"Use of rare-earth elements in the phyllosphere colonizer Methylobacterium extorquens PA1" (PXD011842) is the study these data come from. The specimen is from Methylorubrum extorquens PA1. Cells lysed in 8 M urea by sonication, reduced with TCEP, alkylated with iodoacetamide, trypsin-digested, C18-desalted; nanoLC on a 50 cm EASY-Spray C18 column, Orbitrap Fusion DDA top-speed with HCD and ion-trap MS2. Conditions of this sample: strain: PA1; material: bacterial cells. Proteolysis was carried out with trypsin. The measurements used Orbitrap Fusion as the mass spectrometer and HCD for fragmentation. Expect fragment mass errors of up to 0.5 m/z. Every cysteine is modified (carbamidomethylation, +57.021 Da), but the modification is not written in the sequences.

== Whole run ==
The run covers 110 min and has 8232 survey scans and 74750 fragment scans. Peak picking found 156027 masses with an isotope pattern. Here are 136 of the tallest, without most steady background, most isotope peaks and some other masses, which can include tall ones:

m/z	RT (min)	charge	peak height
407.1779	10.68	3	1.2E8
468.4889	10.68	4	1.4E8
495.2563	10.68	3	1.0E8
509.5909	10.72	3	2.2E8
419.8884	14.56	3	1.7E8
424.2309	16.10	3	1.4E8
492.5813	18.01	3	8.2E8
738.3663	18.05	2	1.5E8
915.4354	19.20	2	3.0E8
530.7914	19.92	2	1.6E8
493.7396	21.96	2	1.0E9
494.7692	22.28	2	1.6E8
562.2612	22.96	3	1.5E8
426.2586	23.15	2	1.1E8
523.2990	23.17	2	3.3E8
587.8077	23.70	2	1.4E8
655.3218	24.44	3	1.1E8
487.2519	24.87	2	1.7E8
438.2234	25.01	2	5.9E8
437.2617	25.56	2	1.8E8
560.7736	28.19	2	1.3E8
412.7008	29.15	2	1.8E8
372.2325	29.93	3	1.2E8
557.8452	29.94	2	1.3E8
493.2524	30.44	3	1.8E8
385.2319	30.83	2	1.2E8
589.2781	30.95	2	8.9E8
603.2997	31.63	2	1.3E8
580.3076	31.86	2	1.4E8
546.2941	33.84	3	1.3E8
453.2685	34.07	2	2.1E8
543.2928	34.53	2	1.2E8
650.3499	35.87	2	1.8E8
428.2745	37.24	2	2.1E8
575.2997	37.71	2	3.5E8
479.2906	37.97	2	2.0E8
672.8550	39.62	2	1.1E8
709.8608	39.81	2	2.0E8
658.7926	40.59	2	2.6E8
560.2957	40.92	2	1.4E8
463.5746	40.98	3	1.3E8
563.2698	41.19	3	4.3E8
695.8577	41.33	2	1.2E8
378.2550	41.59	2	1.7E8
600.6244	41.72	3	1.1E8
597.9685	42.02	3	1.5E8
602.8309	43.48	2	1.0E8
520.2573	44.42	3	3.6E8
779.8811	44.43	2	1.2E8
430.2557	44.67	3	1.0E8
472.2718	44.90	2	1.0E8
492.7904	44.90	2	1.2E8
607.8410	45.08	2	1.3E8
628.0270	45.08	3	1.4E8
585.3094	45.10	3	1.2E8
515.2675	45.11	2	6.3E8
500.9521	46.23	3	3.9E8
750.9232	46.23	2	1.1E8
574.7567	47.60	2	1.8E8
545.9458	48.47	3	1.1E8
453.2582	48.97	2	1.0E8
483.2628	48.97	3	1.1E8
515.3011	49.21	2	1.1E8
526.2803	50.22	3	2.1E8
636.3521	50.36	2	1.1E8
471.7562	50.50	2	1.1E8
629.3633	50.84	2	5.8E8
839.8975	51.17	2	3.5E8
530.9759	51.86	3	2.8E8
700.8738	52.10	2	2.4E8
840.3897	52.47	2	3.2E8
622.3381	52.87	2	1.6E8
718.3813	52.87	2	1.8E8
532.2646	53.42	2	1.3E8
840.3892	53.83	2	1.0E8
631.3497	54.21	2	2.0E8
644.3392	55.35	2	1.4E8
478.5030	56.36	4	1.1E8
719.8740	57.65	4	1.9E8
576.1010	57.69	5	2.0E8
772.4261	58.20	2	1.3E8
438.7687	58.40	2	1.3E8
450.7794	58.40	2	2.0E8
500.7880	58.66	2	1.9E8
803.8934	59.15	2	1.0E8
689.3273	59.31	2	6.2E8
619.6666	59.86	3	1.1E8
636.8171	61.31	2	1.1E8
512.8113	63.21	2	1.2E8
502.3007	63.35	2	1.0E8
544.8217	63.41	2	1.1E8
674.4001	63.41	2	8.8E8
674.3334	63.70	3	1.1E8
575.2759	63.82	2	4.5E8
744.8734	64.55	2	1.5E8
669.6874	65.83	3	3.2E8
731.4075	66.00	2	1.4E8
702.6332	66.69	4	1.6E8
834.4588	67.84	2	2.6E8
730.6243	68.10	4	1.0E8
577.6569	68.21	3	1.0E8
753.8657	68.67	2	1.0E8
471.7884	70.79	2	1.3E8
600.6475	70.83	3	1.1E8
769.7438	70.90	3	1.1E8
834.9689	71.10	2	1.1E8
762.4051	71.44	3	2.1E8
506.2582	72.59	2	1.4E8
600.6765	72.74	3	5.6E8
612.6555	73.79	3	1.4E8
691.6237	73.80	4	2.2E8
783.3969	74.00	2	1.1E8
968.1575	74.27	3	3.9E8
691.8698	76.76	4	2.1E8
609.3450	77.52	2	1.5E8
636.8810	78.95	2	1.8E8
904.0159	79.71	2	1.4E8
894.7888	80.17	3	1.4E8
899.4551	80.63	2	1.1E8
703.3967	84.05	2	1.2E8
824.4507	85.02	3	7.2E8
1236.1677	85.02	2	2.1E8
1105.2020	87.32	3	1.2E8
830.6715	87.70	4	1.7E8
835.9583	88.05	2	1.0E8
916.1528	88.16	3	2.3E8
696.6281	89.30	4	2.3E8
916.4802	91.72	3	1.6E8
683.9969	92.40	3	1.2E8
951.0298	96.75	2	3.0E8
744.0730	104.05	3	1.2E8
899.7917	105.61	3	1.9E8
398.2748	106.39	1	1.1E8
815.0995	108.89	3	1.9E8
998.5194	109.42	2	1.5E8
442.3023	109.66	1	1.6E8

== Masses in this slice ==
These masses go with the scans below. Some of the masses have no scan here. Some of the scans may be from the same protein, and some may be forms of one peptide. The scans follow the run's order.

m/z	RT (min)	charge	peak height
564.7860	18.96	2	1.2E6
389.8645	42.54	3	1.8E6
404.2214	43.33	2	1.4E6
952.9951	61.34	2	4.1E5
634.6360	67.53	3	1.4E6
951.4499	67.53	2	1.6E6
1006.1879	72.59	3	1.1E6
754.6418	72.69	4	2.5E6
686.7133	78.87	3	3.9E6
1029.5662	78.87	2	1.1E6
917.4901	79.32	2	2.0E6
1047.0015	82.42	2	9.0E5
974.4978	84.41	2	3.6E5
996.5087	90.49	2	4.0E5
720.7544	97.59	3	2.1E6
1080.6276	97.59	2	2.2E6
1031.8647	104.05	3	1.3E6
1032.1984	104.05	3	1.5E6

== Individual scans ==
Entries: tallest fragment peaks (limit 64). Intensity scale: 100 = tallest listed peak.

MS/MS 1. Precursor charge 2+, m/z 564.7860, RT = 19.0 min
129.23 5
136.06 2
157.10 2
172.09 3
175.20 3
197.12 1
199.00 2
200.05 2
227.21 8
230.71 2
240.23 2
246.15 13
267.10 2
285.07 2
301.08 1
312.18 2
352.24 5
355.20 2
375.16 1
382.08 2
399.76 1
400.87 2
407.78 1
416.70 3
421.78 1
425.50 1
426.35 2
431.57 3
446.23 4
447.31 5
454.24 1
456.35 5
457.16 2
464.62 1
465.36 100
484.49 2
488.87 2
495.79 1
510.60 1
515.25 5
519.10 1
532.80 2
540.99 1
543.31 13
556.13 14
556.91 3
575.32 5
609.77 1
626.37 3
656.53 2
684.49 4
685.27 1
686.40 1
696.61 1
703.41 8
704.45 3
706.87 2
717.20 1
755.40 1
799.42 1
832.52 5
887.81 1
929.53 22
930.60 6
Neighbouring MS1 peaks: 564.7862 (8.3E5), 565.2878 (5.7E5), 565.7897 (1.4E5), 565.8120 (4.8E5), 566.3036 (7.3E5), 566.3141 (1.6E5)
Match: [Carbamyl]-GVPEKEAEAR (confidence 0.85)
Protein: Plasmid stabilization protein (KEC54_17385, A0AAX3WB41, Methylorubrum extorquens)
Annotation:
- y1, 175.20
- y2, 246.15
- y4, 446.23
- y5, 575.32
- y6, 703.41
- y6 2+, 352.24
- y7, 832.52
- y7 2+, 416.70
- y8, 929.53
- y8 2+, 465.36
- b2, 200.05
- b4, 426.35
- a2, 172.09
- precursor-H2O 2+, 556.13
- y6 isotope, 704.45
- y8 isotope, 930.60

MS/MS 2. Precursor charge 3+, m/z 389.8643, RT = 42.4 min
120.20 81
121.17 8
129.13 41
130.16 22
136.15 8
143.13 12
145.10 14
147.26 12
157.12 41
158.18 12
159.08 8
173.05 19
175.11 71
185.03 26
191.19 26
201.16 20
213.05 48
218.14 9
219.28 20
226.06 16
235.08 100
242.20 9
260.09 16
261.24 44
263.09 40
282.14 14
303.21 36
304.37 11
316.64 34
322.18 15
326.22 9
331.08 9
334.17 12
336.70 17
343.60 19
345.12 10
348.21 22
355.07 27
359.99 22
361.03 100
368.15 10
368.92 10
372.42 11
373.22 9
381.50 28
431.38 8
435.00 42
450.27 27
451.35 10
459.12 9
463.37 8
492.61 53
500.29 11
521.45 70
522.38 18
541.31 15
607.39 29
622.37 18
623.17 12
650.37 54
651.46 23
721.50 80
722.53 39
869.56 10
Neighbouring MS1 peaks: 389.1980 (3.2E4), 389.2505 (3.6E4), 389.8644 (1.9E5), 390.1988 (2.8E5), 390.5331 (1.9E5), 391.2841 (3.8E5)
Match: SPDFAEAFKR (confidence 0.99)
Protein: Histidinol dehydrogenase (hisD, A0AAX3WNW1, Methylorubrum extorquens)
Annotation:
- y1, 175.11
- y2, 303.21
- y3, 450.27
- y4, 521.45
- y4 2+, 261.24
- y5, 650.37
- y6, 721.50
- y7 2+, 435.00
- y8 2+, 492.61
- b2, 185.03
- b5 2+, 260.09
- b3-H2O, 282.14
- a2 or y1-H2O, 157.12
- y9 3+ or y6 2+, 361.03
- immonium F, 120.20
- y3 isotope, 451.35
- y4 isotope, 522.38
- y5 isotope, 651.46
- y6 isotope, 722.53

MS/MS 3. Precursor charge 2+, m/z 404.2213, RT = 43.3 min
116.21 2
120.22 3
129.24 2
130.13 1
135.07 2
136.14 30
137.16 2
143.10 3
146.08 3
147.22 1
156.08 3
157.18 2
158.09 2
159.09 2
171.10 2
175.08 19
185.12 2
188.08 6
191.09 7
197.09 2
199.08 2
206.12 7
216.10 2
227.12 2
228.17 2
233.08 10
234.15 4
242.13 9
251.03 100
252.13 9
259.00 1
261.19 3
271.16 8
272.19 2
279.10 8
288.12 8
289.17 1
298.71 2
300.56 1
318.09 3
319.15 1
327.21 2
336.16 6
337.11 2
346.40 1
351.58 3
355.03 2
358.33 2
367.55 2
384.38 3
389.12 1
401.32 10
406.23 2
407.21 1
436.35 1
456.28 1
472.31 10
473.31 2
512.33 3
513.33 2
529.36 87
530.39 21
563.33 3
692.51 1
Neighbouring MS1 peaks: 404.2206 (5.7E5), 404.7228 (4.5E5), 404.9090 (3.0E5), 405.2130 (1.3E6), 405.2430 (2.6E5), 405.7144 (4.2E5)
Match: DYGAIIR (confidence 0.99)
Protein: Histidinol dehydrogenase (hisD, A0AAX3WNW1, Methylorubrum extorquens)
Annotation:
- y1, 175.08
- y2, 288.12
- y3, 401.32
- y4, 472.31
- y5, 529.36
- b2, 279.10
- b3, 336.16
- y2-NH3, 271.16
- y5-NH3, 512.33
- b2-H2O, 261.19
- b3-H2O, 318.09
- a2, 251.03
- immonium Y, 136.14
- y4 isotope, 473.31
- y5 isotope, 530.39

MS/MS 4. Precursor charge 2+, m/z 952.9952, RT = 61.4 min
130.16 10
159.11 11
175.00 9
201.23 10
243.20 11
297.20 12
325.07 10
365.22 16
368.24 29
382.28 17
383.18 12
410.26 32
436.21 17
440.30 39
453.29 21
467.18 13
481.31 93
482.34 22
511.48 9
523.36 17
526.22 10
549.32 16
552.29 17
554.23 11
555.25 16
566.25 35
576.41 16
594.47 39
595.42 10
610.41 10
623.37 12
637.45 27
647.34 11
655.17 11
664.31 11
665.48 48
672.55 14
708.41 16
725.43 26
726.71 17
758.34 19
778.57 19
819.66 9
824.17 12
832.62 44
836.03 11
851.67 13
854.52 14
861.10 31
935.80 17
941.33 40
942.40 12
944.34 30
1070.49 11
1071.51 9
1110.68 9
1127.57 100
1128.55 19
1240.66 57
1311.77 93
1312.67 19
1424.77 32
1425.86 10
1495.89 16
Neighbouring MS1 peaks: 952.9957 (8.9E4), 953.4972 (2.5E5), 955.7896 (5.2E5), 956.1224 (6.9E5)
Match: ALGPAAIALGESEGLDGHAR (confidence 0.99)
Protein: Histidinol dehydrogenase (hisD, A0AAX3WNW1, Methylorubrum extorquens)
Annotation:
- y4, 440.30
- y5, 555.25
- y7, 725.43
- y8, 854.52
- y9, 941.33
- y10, 1070.49
- y11, 1127.57
- y12, 1240.66
- y13, 1311.77
- y14, 1424.77
- y15, 1495.89
- y17 2+, 832.62
- y18 2+, 861.10
- b5, 410.26
- b6, 481.31
- b7, 594.47
- b8, 665.48
- b9, 778.57
- y3-H2O, 365.22
- y7-NH3, 708.41
- b7-H2O, 576.41
- a5, 382.28
- a6, 453.29
- a8, 637.45
- y13-H2O 2+ or b8-H2O, 647.34
- precursor-H2O 2+, 944.34
- b6 isotope, 482.34
- b7 isotope, 595.42
- y9 isotope, 942.40
- y11 isotope, 1128.55
- y13 isotope, 1312.67
- y14 isotope, 1425.86

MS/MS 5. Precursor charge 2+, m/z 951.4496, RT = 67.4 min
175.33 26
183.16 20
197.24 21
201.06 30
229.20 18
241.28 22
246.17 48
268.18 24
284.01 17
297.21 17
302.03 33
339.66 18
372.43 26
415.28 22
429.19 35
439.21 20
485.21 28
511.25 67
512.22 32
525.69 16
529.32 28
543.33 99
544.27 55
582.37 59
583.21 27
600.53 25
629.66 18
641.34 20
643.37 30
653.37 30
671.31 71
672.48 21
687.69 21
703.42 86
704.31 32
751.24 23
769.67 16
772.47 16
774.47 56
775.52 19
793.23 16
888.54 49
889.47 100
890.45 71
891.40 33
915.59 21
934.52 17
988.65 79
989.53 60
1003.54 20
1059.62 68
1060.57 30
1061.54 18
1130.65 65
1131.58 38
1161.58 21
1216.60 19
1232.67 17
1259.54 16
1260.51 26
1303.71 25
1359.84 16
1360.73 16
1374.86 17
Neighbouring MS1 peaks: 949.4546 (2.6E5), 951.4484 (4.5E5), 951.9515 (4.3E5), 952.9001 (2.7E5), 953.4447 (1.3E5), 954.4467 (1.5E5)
Match: ITAEEVEAAVDACPAEAR (confidence 0.99)
Protein: Histidinol dehydrogenase (hisD, A0AAX3WNW1, Methylorubrum extorquens)
Annotation:
- y1, 175.33
- y2, 246.17
- y5, 543.33
- y6, 703.42
- y7, 774.47
- y8, 889.47
- y9, 988.65
- y10, 1059.62
- y11, 1130.65
- y12, 1259.54
- b4, 415.28
- b6, 643.37
- b7, 772.47
- b13, 1359.84
- y2-NH3, 229.20
- b2-H2O, 197.24
- b3-H2O, 268.18
- y6 isotope, 704.31
- y7 isotope, 775.52
- y8 isotope, 890.45
- y9 isotope, 989.53
- y10 isotope, 1060.57
- y11 isotope, 1131.58
- b13 isotope, 1360.73

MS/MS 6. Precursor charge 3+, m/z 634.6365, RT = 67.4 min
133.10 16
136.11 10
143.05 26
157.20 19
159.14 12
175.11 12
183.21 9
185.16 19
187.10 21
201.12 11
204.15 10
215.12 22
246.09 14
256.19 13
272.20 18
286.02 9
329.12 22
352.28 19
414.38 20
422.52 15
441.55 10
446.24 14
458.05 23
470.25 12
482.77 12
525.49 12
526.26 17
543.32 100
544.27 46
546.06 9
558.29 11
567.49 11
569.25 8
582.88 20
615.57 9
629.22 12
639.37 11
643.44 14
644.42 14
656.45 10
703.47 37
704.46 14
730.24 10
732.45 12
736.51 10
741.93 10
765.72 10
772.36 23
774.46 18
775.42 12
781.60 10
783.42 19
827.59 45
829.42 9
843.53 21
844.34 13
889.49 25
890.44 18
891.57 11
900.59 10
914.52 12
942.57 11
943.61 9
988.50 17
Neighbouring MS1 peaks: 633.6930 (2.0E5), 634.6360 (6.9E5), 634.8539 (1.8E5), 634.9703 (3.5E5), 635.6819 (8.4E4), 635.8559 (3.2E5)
The same neutral mass as scan 5, at another charge and at about the same time. The peaks in common include scan 5's b7, y1, y2, y5, y6, y7, y8 and y9.
Match: ITAEEVEAAVDACPAEAR (confidence 0.99)
Protein: Histidinol dehydrogenase (hisD, A0AAX3WNW1, Methylorubrum extorquens)
Annotation:
- y1, 175.11
- y2, 246.09
- y4, 446.24
- y5, 543.32
- y6, 703.47
- y7, 774.46
- y8, 889.49
- y9, 988.50
- b2, 215.12
- b6, 643.44
- b7, 772.36
- b8, 843.53
- b9, 914.52
- b9 2+, 458.05
- y1-H2O, 157.20
- a2, 187.10
- b5-H2O or y5-NH3, 526.26
- y6 isotope, 704.46
- y8 isotope, 890.44

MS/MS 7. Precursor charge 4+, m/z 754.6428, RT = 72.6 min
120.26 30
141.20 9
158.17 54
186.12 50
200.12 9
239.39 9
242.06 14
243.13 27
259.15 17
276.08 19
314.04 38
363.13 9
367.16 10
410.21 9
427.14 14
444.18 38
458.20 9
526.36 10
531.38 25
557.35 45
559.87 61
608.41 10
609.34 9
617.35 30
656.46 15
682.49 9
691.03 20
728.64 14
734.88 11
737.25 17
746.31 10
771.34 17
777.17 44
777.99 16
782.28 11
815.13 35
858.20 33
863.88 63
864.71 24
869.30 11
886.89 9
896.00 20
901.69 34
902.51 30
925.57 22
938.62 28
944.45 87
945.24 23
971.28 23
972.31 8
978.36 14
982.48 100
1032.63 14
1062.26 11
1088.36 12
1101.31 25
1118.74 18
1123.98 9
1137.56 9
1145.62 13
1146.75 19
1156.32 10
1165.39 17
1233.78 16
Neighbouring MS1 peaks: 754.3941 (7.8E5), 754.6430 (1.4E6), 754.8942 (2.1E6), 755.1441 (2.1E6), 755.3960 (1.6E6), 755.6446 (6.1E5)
Match: NAGAIFLGAHTPEAIGDYVGGPNHVLPTAR (confidence 0.99)
Protein: Histidinol dehydrogenase (hisD, A0AAX3WNW1, Methylorubrum extorquens)
Annotation:
- y4, 444.18
- y5, 557.35
- y6, 656.46
- y10 2+, 531.38
- y11, 1118.74
- y11 2+, 559.87
- y13 2+, 691.03
- y17 2+, 869.30
- y19 2+, 982.48
- y20 2+, 1032.63
- y21 2+, 1101.31
- y23 2+, 1165.39
- y25 3+, 863.88
- y26 3+, 901.69
- y28 3+, 944.45
- b2, 186.12
- b3, 243.13
- b4, 314.04
- b5, 427.14
- b20 2+, 978.36
- b26 3+, 858.20
- b5-NH3, 410.21
- a2, 158.17
- y15 2+ or y23 3+, 777.17
- y24 3+ or b9, 815.13
- immonium F, 120.26

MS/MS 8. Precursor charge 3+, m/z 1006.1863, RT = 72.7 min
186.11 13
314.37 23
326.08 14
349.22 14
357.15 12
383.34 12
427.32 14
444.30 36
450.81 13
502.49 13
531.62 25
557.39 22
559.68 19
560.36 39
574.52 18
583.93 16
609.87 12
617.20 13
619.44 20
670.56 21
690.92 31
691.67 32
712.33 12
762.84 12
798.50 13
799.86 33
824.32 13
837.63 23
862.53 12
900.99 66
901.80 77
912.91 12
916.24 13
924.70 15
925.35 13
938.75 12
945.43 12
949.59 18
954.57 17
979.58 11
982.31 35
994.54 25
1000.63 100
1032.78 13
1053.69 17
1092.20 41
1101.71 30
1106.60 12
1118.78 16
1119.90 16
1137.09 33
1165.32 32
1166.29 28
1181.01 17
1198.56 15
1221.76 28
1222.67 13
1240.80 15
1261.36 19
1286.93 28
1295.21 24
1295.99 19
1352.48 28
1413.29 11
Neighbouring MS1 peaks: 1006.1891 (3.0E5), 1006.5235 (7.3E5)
Match: NAGAIFLGAHTPEAIGDYVGGPNHVLPTAR at M+1 (confidence 0.80); else NAGAIFLGAHTPEAIGDYVGGPN[Deamidated]HVLPTAR (confidence 0.05)
Protein: Histidinol dehydrogenase (hisD, A0AAX3WNW1, Methylorubrum extorquens)
Annotation (first sequence):
- y4, 444.30
- y5, 557.39
- y10 2+, 531.62
- y11, 1118.78
- y13 2+, 690.92
- y19 2+, 982.31
- y20 2+, 1032.78
- y23 2+, 1165.32
- y25 2+, 1295.21
- y26 3+, 901.80
- b2, 186.11
- b4, 314.37
- b5, 427.32
- b6, 574.52
- b11, 1053.69
- b19 2+, 949.59
- b24 2+, 1181.01
- b26 2+, 1286.93
- y21-H2O 2+, 1092.20
- b9-NH3, 798.50
- y27 3+ or y18-NH3 2+, 925.35

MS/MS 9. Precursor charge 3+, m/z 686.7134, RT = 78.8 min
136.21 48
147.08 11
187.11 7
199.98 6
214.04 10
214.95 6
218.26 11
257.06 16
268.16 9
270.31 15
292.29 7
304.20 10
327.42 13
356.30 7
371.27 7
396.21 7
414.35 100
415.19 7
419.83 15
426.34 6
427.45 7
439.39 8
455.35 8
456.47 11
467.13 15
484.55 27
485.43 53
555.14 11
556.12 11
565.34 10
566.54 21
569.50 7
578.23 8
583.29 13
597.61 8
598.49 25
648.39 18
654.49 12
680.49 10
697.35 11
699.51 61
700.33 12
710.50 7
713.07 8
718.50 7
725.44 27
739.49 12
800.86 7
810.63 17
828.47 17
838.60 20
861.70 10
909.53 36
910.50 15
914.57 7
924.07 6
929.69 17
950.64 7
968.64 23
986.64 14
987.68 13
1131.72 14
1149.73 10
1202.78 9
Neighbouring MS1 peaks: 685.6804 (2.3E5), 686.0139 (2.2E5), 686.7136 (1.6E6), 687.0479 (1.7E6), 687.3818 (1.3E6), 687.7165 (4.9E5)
Match: VGGAQAVAALAYGTETIAPVAK (confidence 0.99)
Protein: Histidinol dehydrogenase (hisD, A0AAX3WNW1, Methylorubrum extorquens)
Annotation:
- y1, 147.08
- y2, 218.26
- y4, 414.35
- y5, 485.43
- y6, 598.49
- y7, 699.51
- y8, 828.47
- y9, 929.69
- y10, 986.64
- y11, 1149.73
- b7, 583.29
- b7 2+, 292.29
- b8, 654.49
- b9, 725.44
- b10, 838.60
- b10 2+, 419.83
- b11, 909.53
- b11 2+, 455.35
- b15 2+, 680.49
- y10-H2O, 968.64
- y11-H2O, 1131.72
- y11-H2O 2+, 566.54
- b7-H2O or b13 2+, 565.34
- y8-H2O or a10, 810.63
- immonium Y, 136.21
- y4 isotope, 415.19
- y7 isotope, 700.33
- b11 isotope, 910.50

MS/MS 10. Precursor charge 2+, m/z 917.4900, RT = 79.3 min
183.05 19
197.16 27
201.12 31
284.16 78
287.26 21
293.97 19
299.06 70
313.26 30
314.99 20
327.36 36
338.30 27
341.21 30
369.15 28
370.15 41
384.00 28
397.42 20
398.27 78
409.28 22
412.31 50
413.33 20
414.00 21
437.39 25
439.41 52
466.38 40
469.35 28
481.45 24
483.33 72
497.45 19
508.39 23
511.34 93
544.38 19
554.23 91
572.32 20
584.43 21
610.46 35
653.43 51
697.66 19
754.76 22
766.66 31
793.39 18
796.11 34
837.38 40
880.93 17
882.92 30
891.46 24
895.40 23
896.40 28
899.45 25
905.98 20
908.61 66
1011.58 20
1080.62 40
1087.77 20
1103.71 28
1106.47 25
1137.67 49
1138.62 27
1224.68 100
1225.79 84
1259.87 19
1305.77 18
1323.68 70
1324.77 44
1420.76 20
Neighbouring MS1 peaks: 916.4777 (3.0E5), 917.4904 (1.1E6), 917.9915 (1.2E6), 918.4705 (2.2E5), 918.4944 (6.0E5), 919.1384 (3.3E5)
Match: GIIAGVVSGGDAALVDYTR (confidence 0.99)
Protein: Histidinol dehydrogenase (hisD, A0AAX3WNW1, Methylorubrum extorquens)
Annotation:
- y3, 439.41
- y4, 554.23
- y5, 653.43
- y6, 766.66
- y7, 837.38
- y10, 1080.62
- y11, 1137.67
- y12, 1224.68
- y13, 1323.68
- b3, 284.16
- b5, 412.31
- b6, 511.34
- b7, 610.46
- b8, 697.66
- b9, 754.76
- y8-NH3, 891.46
- y13-H2O, 1305.77
- b10-H2O, 793.39
- a4, 327.36
- y11 isotope, 1138.62
- y12 isotope, 1225.79
- y13 isotope, 1324.77

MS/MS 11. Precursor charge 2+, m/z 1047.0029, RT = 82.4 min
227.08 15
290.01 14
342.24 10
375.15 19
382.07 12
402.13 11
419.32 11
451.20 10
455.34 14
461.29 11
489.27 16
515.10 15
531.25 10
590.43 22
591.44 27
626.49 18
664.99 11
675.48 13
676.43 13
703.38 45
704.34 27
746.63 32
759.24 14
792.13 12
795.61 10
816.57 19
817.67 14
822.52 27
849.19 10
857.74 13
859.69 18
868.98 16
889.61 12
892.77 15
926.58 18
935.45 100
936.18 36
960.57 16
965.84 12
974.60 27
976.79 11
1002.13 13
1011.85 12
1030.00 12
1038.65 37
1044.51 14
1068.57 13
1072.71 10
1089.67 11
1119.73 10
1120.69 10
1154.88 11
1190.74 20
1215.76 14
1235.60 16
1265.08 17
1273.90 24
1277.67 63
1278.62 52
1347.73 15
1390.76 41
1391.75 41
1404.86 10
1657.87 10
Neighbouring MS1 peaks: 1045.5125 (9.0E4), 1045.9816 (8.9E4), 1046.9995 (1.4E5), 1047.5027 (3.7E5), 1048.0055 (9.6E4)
Match: [Gln->pyro-Glu]-QIPEDHLSTDDLGVTAGWR (confidence 0.99)
Protein: Histidinol dehydrogenase (hisD, A0AAX3WNW1, Methylorubrum extorquens)
Annotation:
- y4, 489.27
- y5, 590.43
- y7, 746.63
- y8, 859.69
- y9, 974.60
- y10, 1089.67
- y11, 1190.74
- y12, 1277.67
- y13, 1390.76
- b4, 451.20
- b6, 703.38
- b7, 816.57
- b10, 1119.73
- b12, 1347.73
- b13, 1404.86
- y10-NH3, 1072.71
- b16-H2O, 1657.87
- a6, 675.48
- b6 isotope, 704.34
- y12 isotope, 1278.62
- y13 isotope, 1391.75

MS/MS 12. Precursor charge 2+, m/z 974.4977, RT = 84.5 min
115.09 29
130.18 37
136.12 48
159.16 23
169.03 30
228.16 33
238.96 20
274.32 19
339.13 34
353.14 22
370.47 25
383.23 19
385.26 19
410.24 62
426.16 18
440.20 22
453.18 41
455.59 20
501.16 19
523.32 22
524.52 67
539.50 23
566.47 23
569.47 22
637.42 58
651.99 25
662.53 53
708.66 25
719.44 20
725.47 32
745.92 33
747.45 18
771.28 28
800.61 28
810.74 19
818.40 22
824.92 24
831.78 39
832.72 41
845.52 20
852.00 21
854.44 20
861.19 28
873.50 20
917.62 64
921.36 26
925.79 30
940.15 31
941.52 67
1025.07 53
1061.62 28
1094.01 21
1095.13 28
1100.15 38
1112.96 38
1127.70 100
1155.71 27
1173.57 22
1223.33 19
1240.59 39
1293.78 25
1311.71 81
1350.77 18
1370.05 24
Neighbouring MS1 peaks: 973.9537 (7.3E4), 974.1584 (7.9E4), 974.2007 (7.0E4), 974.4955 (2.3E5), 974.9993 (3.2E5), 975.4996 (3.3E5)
Relative to scan 4, the neutral mass is about 43.01 Da heavier. Recurring here: scan 4's y7, y8, y9, y11, y12, y13, y17 2+ and y18 2+. Shifted by that mass: that scan's b5 to 453.18, b6 to 524.52, b7 to 637.42.
Match: [Carbamyl]-ALGPAAIALGESEGLDGHAR (confidence 0.90)
Protein: Histidinol dehydrogenase (hisD, A0AAX3WNW1, Methylorubrum extorquens)
Annotation:
- y3, 383.23
- y4, 440.20
- y7, 725.47
- y8, 854.44
- y9, 941.52
- y11, 1127.70
- y12, 1240.59
- y13, 1311.71
- y17 2+, 832.72
- y18 2+, 861.19
- y19 2+, 917.62
- b1, 115.09
- b2, 228.16
- b5, 453.18
- b6, 524.52
- b7, 637.42
- b18 2+ or y18-H2O 2+, 852.00

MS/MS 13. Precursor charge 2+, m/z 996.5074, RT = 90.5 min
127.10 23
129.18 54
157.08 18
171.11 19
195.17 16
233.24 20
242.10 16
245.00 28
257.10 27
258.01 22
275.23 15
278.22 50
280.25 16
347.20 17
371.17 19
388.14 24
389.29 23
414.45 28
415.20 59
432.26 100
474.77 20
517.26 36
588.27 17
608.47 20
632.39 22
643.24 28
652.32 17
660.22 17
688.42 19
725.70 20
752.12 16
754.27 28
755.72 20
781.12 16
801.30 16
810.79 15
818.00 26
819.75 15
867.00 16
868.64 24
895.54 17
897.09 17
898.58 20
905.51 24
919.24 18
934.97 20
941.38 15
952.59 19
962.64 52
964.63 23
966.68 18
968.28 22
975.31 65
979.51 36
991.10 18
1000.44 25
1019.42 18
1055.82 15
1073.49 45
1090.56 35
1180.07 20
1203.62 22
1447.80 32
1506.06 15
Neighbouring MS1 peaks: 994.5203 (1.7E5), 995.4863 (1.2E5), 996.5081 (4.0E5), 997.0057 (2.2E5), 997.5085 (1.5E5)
Match: not identified

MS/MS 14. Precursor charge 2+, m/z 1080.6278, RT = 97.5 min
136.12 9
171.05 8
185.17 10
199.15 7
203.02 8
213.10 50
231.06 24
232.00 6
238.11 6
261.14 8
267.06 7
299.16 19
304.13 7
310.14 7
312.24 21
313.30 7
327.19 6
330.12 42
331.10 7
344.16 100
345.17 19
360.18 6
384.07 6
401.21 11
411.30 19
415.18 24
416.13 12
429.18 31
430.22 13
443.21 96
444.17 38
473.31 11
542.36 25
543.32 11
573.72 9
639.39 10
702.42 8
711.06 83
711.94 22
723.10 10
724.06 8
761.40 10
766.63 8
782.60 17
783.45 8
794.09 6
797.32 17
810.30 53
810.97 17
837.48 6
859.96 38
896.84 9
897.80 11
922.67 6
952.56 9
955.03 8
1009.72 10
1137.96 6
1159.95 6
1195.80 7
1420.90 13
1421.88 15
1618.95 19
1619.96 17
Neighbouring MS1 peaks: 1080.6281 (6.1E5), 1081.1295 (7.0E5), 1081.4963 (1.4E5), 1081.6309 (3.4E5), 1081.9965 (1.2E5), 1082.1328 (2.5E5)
Match: IVMVVPTPEGQLNPLVLAAAK (confidence 0.99)
Protein: Histidinol dehydrogenase (hisD, A0AAX3WNW1, Methylorubrum extorquens)
Annotation:
- y4, 360.18
- y5, 473.31
- y8, 782.60
- y9, 896.84
- y10, 1009.72
- y11, 1137.96
- y14, 1420.90
- y14 2+, 711.06
- y15 2+, 761.40
- y16, 1618.95
- y16 2+, 810.30
- y17 2+, 859.96
- b2, 213.10
- b3, 344.16
- b4, 443.21
- b5, 542.36
- b6, 639.39
- b8, 837.48
- b3-NH3, 327.19
- a2, 185.17
- a4, 415.18
- b4 isotope, 444.17
- b5 isotope, 543.32
- y8 isotope, 783.45
- y16 isotope, 1619.96

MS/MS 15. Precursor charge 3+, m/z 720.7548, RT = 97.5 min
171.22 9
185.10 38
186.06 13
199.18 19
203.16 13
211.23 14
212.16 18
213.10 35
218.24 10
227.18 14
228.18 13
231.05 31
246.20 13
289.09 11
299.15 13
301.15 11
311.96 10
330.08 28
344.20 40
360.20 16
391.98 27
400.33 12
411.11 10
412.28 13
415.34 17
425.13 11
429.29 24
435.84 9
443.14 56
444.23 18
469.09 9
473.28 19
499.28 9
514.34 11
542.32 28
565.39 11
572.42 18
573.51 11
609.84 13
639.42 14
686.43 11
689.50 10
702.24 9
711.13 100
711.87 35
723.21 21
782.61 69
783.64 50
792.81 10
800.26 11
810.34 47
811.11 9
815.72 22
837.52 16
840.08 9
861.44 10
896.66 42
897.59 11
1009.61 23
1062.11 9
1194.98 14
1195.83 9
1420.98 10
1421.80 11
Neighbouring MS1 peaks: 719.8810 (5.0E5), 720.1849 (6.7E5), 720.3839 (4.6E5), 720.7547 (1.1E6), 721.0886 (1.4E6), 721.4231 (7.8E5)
The same neutral mass as scan 14, at another charge and at about the same time. The peaks in common include that scan's b8, y4, y5, y8, y9, y10, y14 2+ and y16 2+.
Match: IVMVVPTPEGQLNPLVLAAAK (confidence 0.99)
Protein: Histidinol dehydrogenase (hisD, A0AAX3WNW1, Methylorubrum extorquens)
Annotation:
- y2, 218.24
- y3, 289.09
- y4, 360.20
- y5, 473.28
- y6, 572.42
- y8, 782.61
- y8 2+, 391.98
- y9, 896.66
- y10, 1009.61
- y14 2+, 711.13
- y16 2+, 810.34
- b2, 213.10
- b3, 344.20
- b4, 443.14
- b5, 542.32
- b6, 639.42
- b8, 837.52
- a2, 185.10
- a5, 514.34
- b4 isotope, 444.23
- y9 isotope, 897.59

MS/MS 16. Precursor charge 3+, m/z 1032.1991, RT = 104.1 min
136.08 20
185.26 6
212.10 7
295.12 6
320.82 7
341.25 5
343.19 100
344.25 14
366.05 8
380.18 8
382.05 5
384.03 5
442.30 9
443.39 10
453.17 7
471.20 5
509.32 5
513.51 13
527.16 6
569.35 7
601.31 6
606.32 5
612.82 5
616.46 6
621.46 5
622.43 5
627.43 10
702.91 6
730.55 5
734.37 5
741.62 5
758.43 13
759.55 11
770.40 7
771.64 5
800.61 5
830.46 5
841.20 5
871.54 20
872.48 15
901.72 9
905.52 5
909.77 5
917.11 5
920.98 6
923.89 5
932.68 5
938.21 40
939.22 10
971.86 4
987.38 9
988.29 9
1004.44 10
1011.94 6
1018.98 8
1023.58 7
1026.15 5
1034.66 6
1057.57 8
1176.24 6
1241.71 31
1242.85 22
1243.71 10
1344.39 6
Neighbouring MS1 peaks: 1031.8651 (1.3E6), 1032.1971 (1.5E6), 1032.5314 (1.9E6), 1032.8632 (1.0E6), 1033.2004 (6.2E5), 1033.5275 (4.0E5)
Match: WTAIESVGLYVPGGTASYPSSVLMNAVPAR at M+1 (confidence 0.90)
Protein: Histidinol dehydrogenase (hisD, A0AAX3WNW1, Methylorubrum extorquens)
Annotation:
- y3, 343.19
- y4, 442.30
- y5, 513.51
- y6, 627.43
- y7, 758.43
- y7 2+, 380.18
- y8, 871.54
- y10, 1057.57
- y12, 1241.71
- y12 2+, 621.46
- y13 2+, 702.91
- y19 2+, 938.21
- y20 2+, 987.38
- b5, 601.31
- b20 2+, 1018.98
- b3-H2O, 341.25
- immonium Y, 136.08
- y12 isotope, 1242.85

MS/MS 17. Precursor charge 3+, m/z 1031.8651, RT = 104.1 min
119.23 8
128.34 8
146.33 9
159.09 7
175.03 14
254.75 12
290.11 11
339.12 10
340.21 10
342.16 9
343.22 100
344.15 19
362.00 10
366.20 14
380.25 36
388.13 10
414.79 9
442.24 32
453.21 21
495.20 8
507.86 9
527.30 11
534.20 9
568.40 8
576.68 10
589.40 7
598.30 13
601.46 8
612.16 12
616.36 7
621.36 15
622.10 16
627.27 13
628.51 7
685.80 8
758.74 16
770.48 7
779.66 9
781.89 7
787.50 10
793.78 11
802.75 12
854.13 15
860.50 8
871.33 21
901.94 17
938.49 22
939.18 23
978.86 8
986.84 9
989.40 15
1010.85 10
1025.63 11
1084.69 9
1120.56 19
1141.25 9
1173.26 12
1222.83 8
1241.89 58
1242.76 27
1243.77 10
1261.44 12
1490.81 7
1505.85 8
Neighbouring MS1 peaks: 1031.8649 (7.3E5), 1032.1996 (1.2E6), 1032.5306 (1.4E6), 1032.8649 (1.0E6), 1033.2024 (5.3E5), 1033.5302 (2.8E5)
Match: WTAIESVGLYVPGGTASYPSSVLMNAVPAR (confidence 0.90)
Protein: Histidinol dehydrogenase (hisD, A0AAX3WNW1, Methylorubrum extorquens)
Annotation:
- y1, 175.03
- y3, 343.22
- y4, 442.24
- y6, 627.27
- y8, 871.33
- y12, 1241.89
- y12 2+, 621.36
- y15 2+, 781.89
- b5, 601.46
- b7, 787.50
- b10, 1120.56
- y5-H2O, 495.20
- y12 isotope, 1242.76

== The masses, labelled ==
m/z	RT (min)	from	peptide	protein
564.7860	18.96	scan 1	[Carbamyl]-GVPEKEAEAR	Plasmid stabilization protein (A0AAX3WB41)
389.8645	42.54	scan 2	SPDFAEAFKR	hisD
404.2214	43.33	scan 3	DYGAIIR	hisD
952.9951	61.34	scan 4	ALGPAAIALGESEGLDGHAR	hisD
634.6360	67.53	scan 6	ITAEEVEAAVDACPAEAR	hisD
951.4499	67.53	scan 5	ITAEEVEAAVDACPAEAR	hisD
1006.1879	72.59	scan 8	NAGAIFLGAHTPEAIGDYVGGPNHVLPTAR at M+1 (uncertain)	hisD
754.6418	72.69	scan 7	NAGAIFLGAHTPEAIGDYVGGPNHVLPTAR	hisD
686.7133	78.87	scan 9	VGGAQAVAALAYGTETIAPVAK	hisD
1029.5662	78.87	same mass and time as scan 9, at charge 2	VGGAQAVAALAYGTETIAPVAK	hisD
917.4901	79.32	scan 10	GIIAGVVSGGDAALVDYTR	hisD
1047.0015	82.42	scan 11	[Gln->pyro-Glu]-QIPEDHLSTDDLGVTAGWR	hisD
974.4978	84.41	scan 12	[Carbamyl]-ALGPAAIALGESEGLDGHAR	hisD
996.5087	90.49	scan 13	no label	-
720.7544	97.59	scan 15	IVMVVPTPEGQLNPLVLAAAK	hisD
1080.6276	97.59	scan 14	IVMVVPTPEGQLNPLVLAAAK	hisD
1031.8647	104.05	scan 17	WTAIESVGLYVPGGTASYPSSVLMNAVPAR	hisD
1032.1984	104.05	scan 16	WTAIESVGLYVPGGTASYPSSVLMNAVPAR at M+1	hisD

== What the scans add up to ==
- Scans 2, 3, 4, 5, 6, 7, 8, 9, 10, 11, 12, 14, 15, 16 and 17: 10 peptides of Histidinol dehydrogenase (hisD, A0AAX3WNW1, Methylorubrum extorquens). These scans cover residues 8-17, 35-53, 69-86, 103-151, 158-178, 188-209, 305-311, 346-375 and 404-423 of its 431 residues.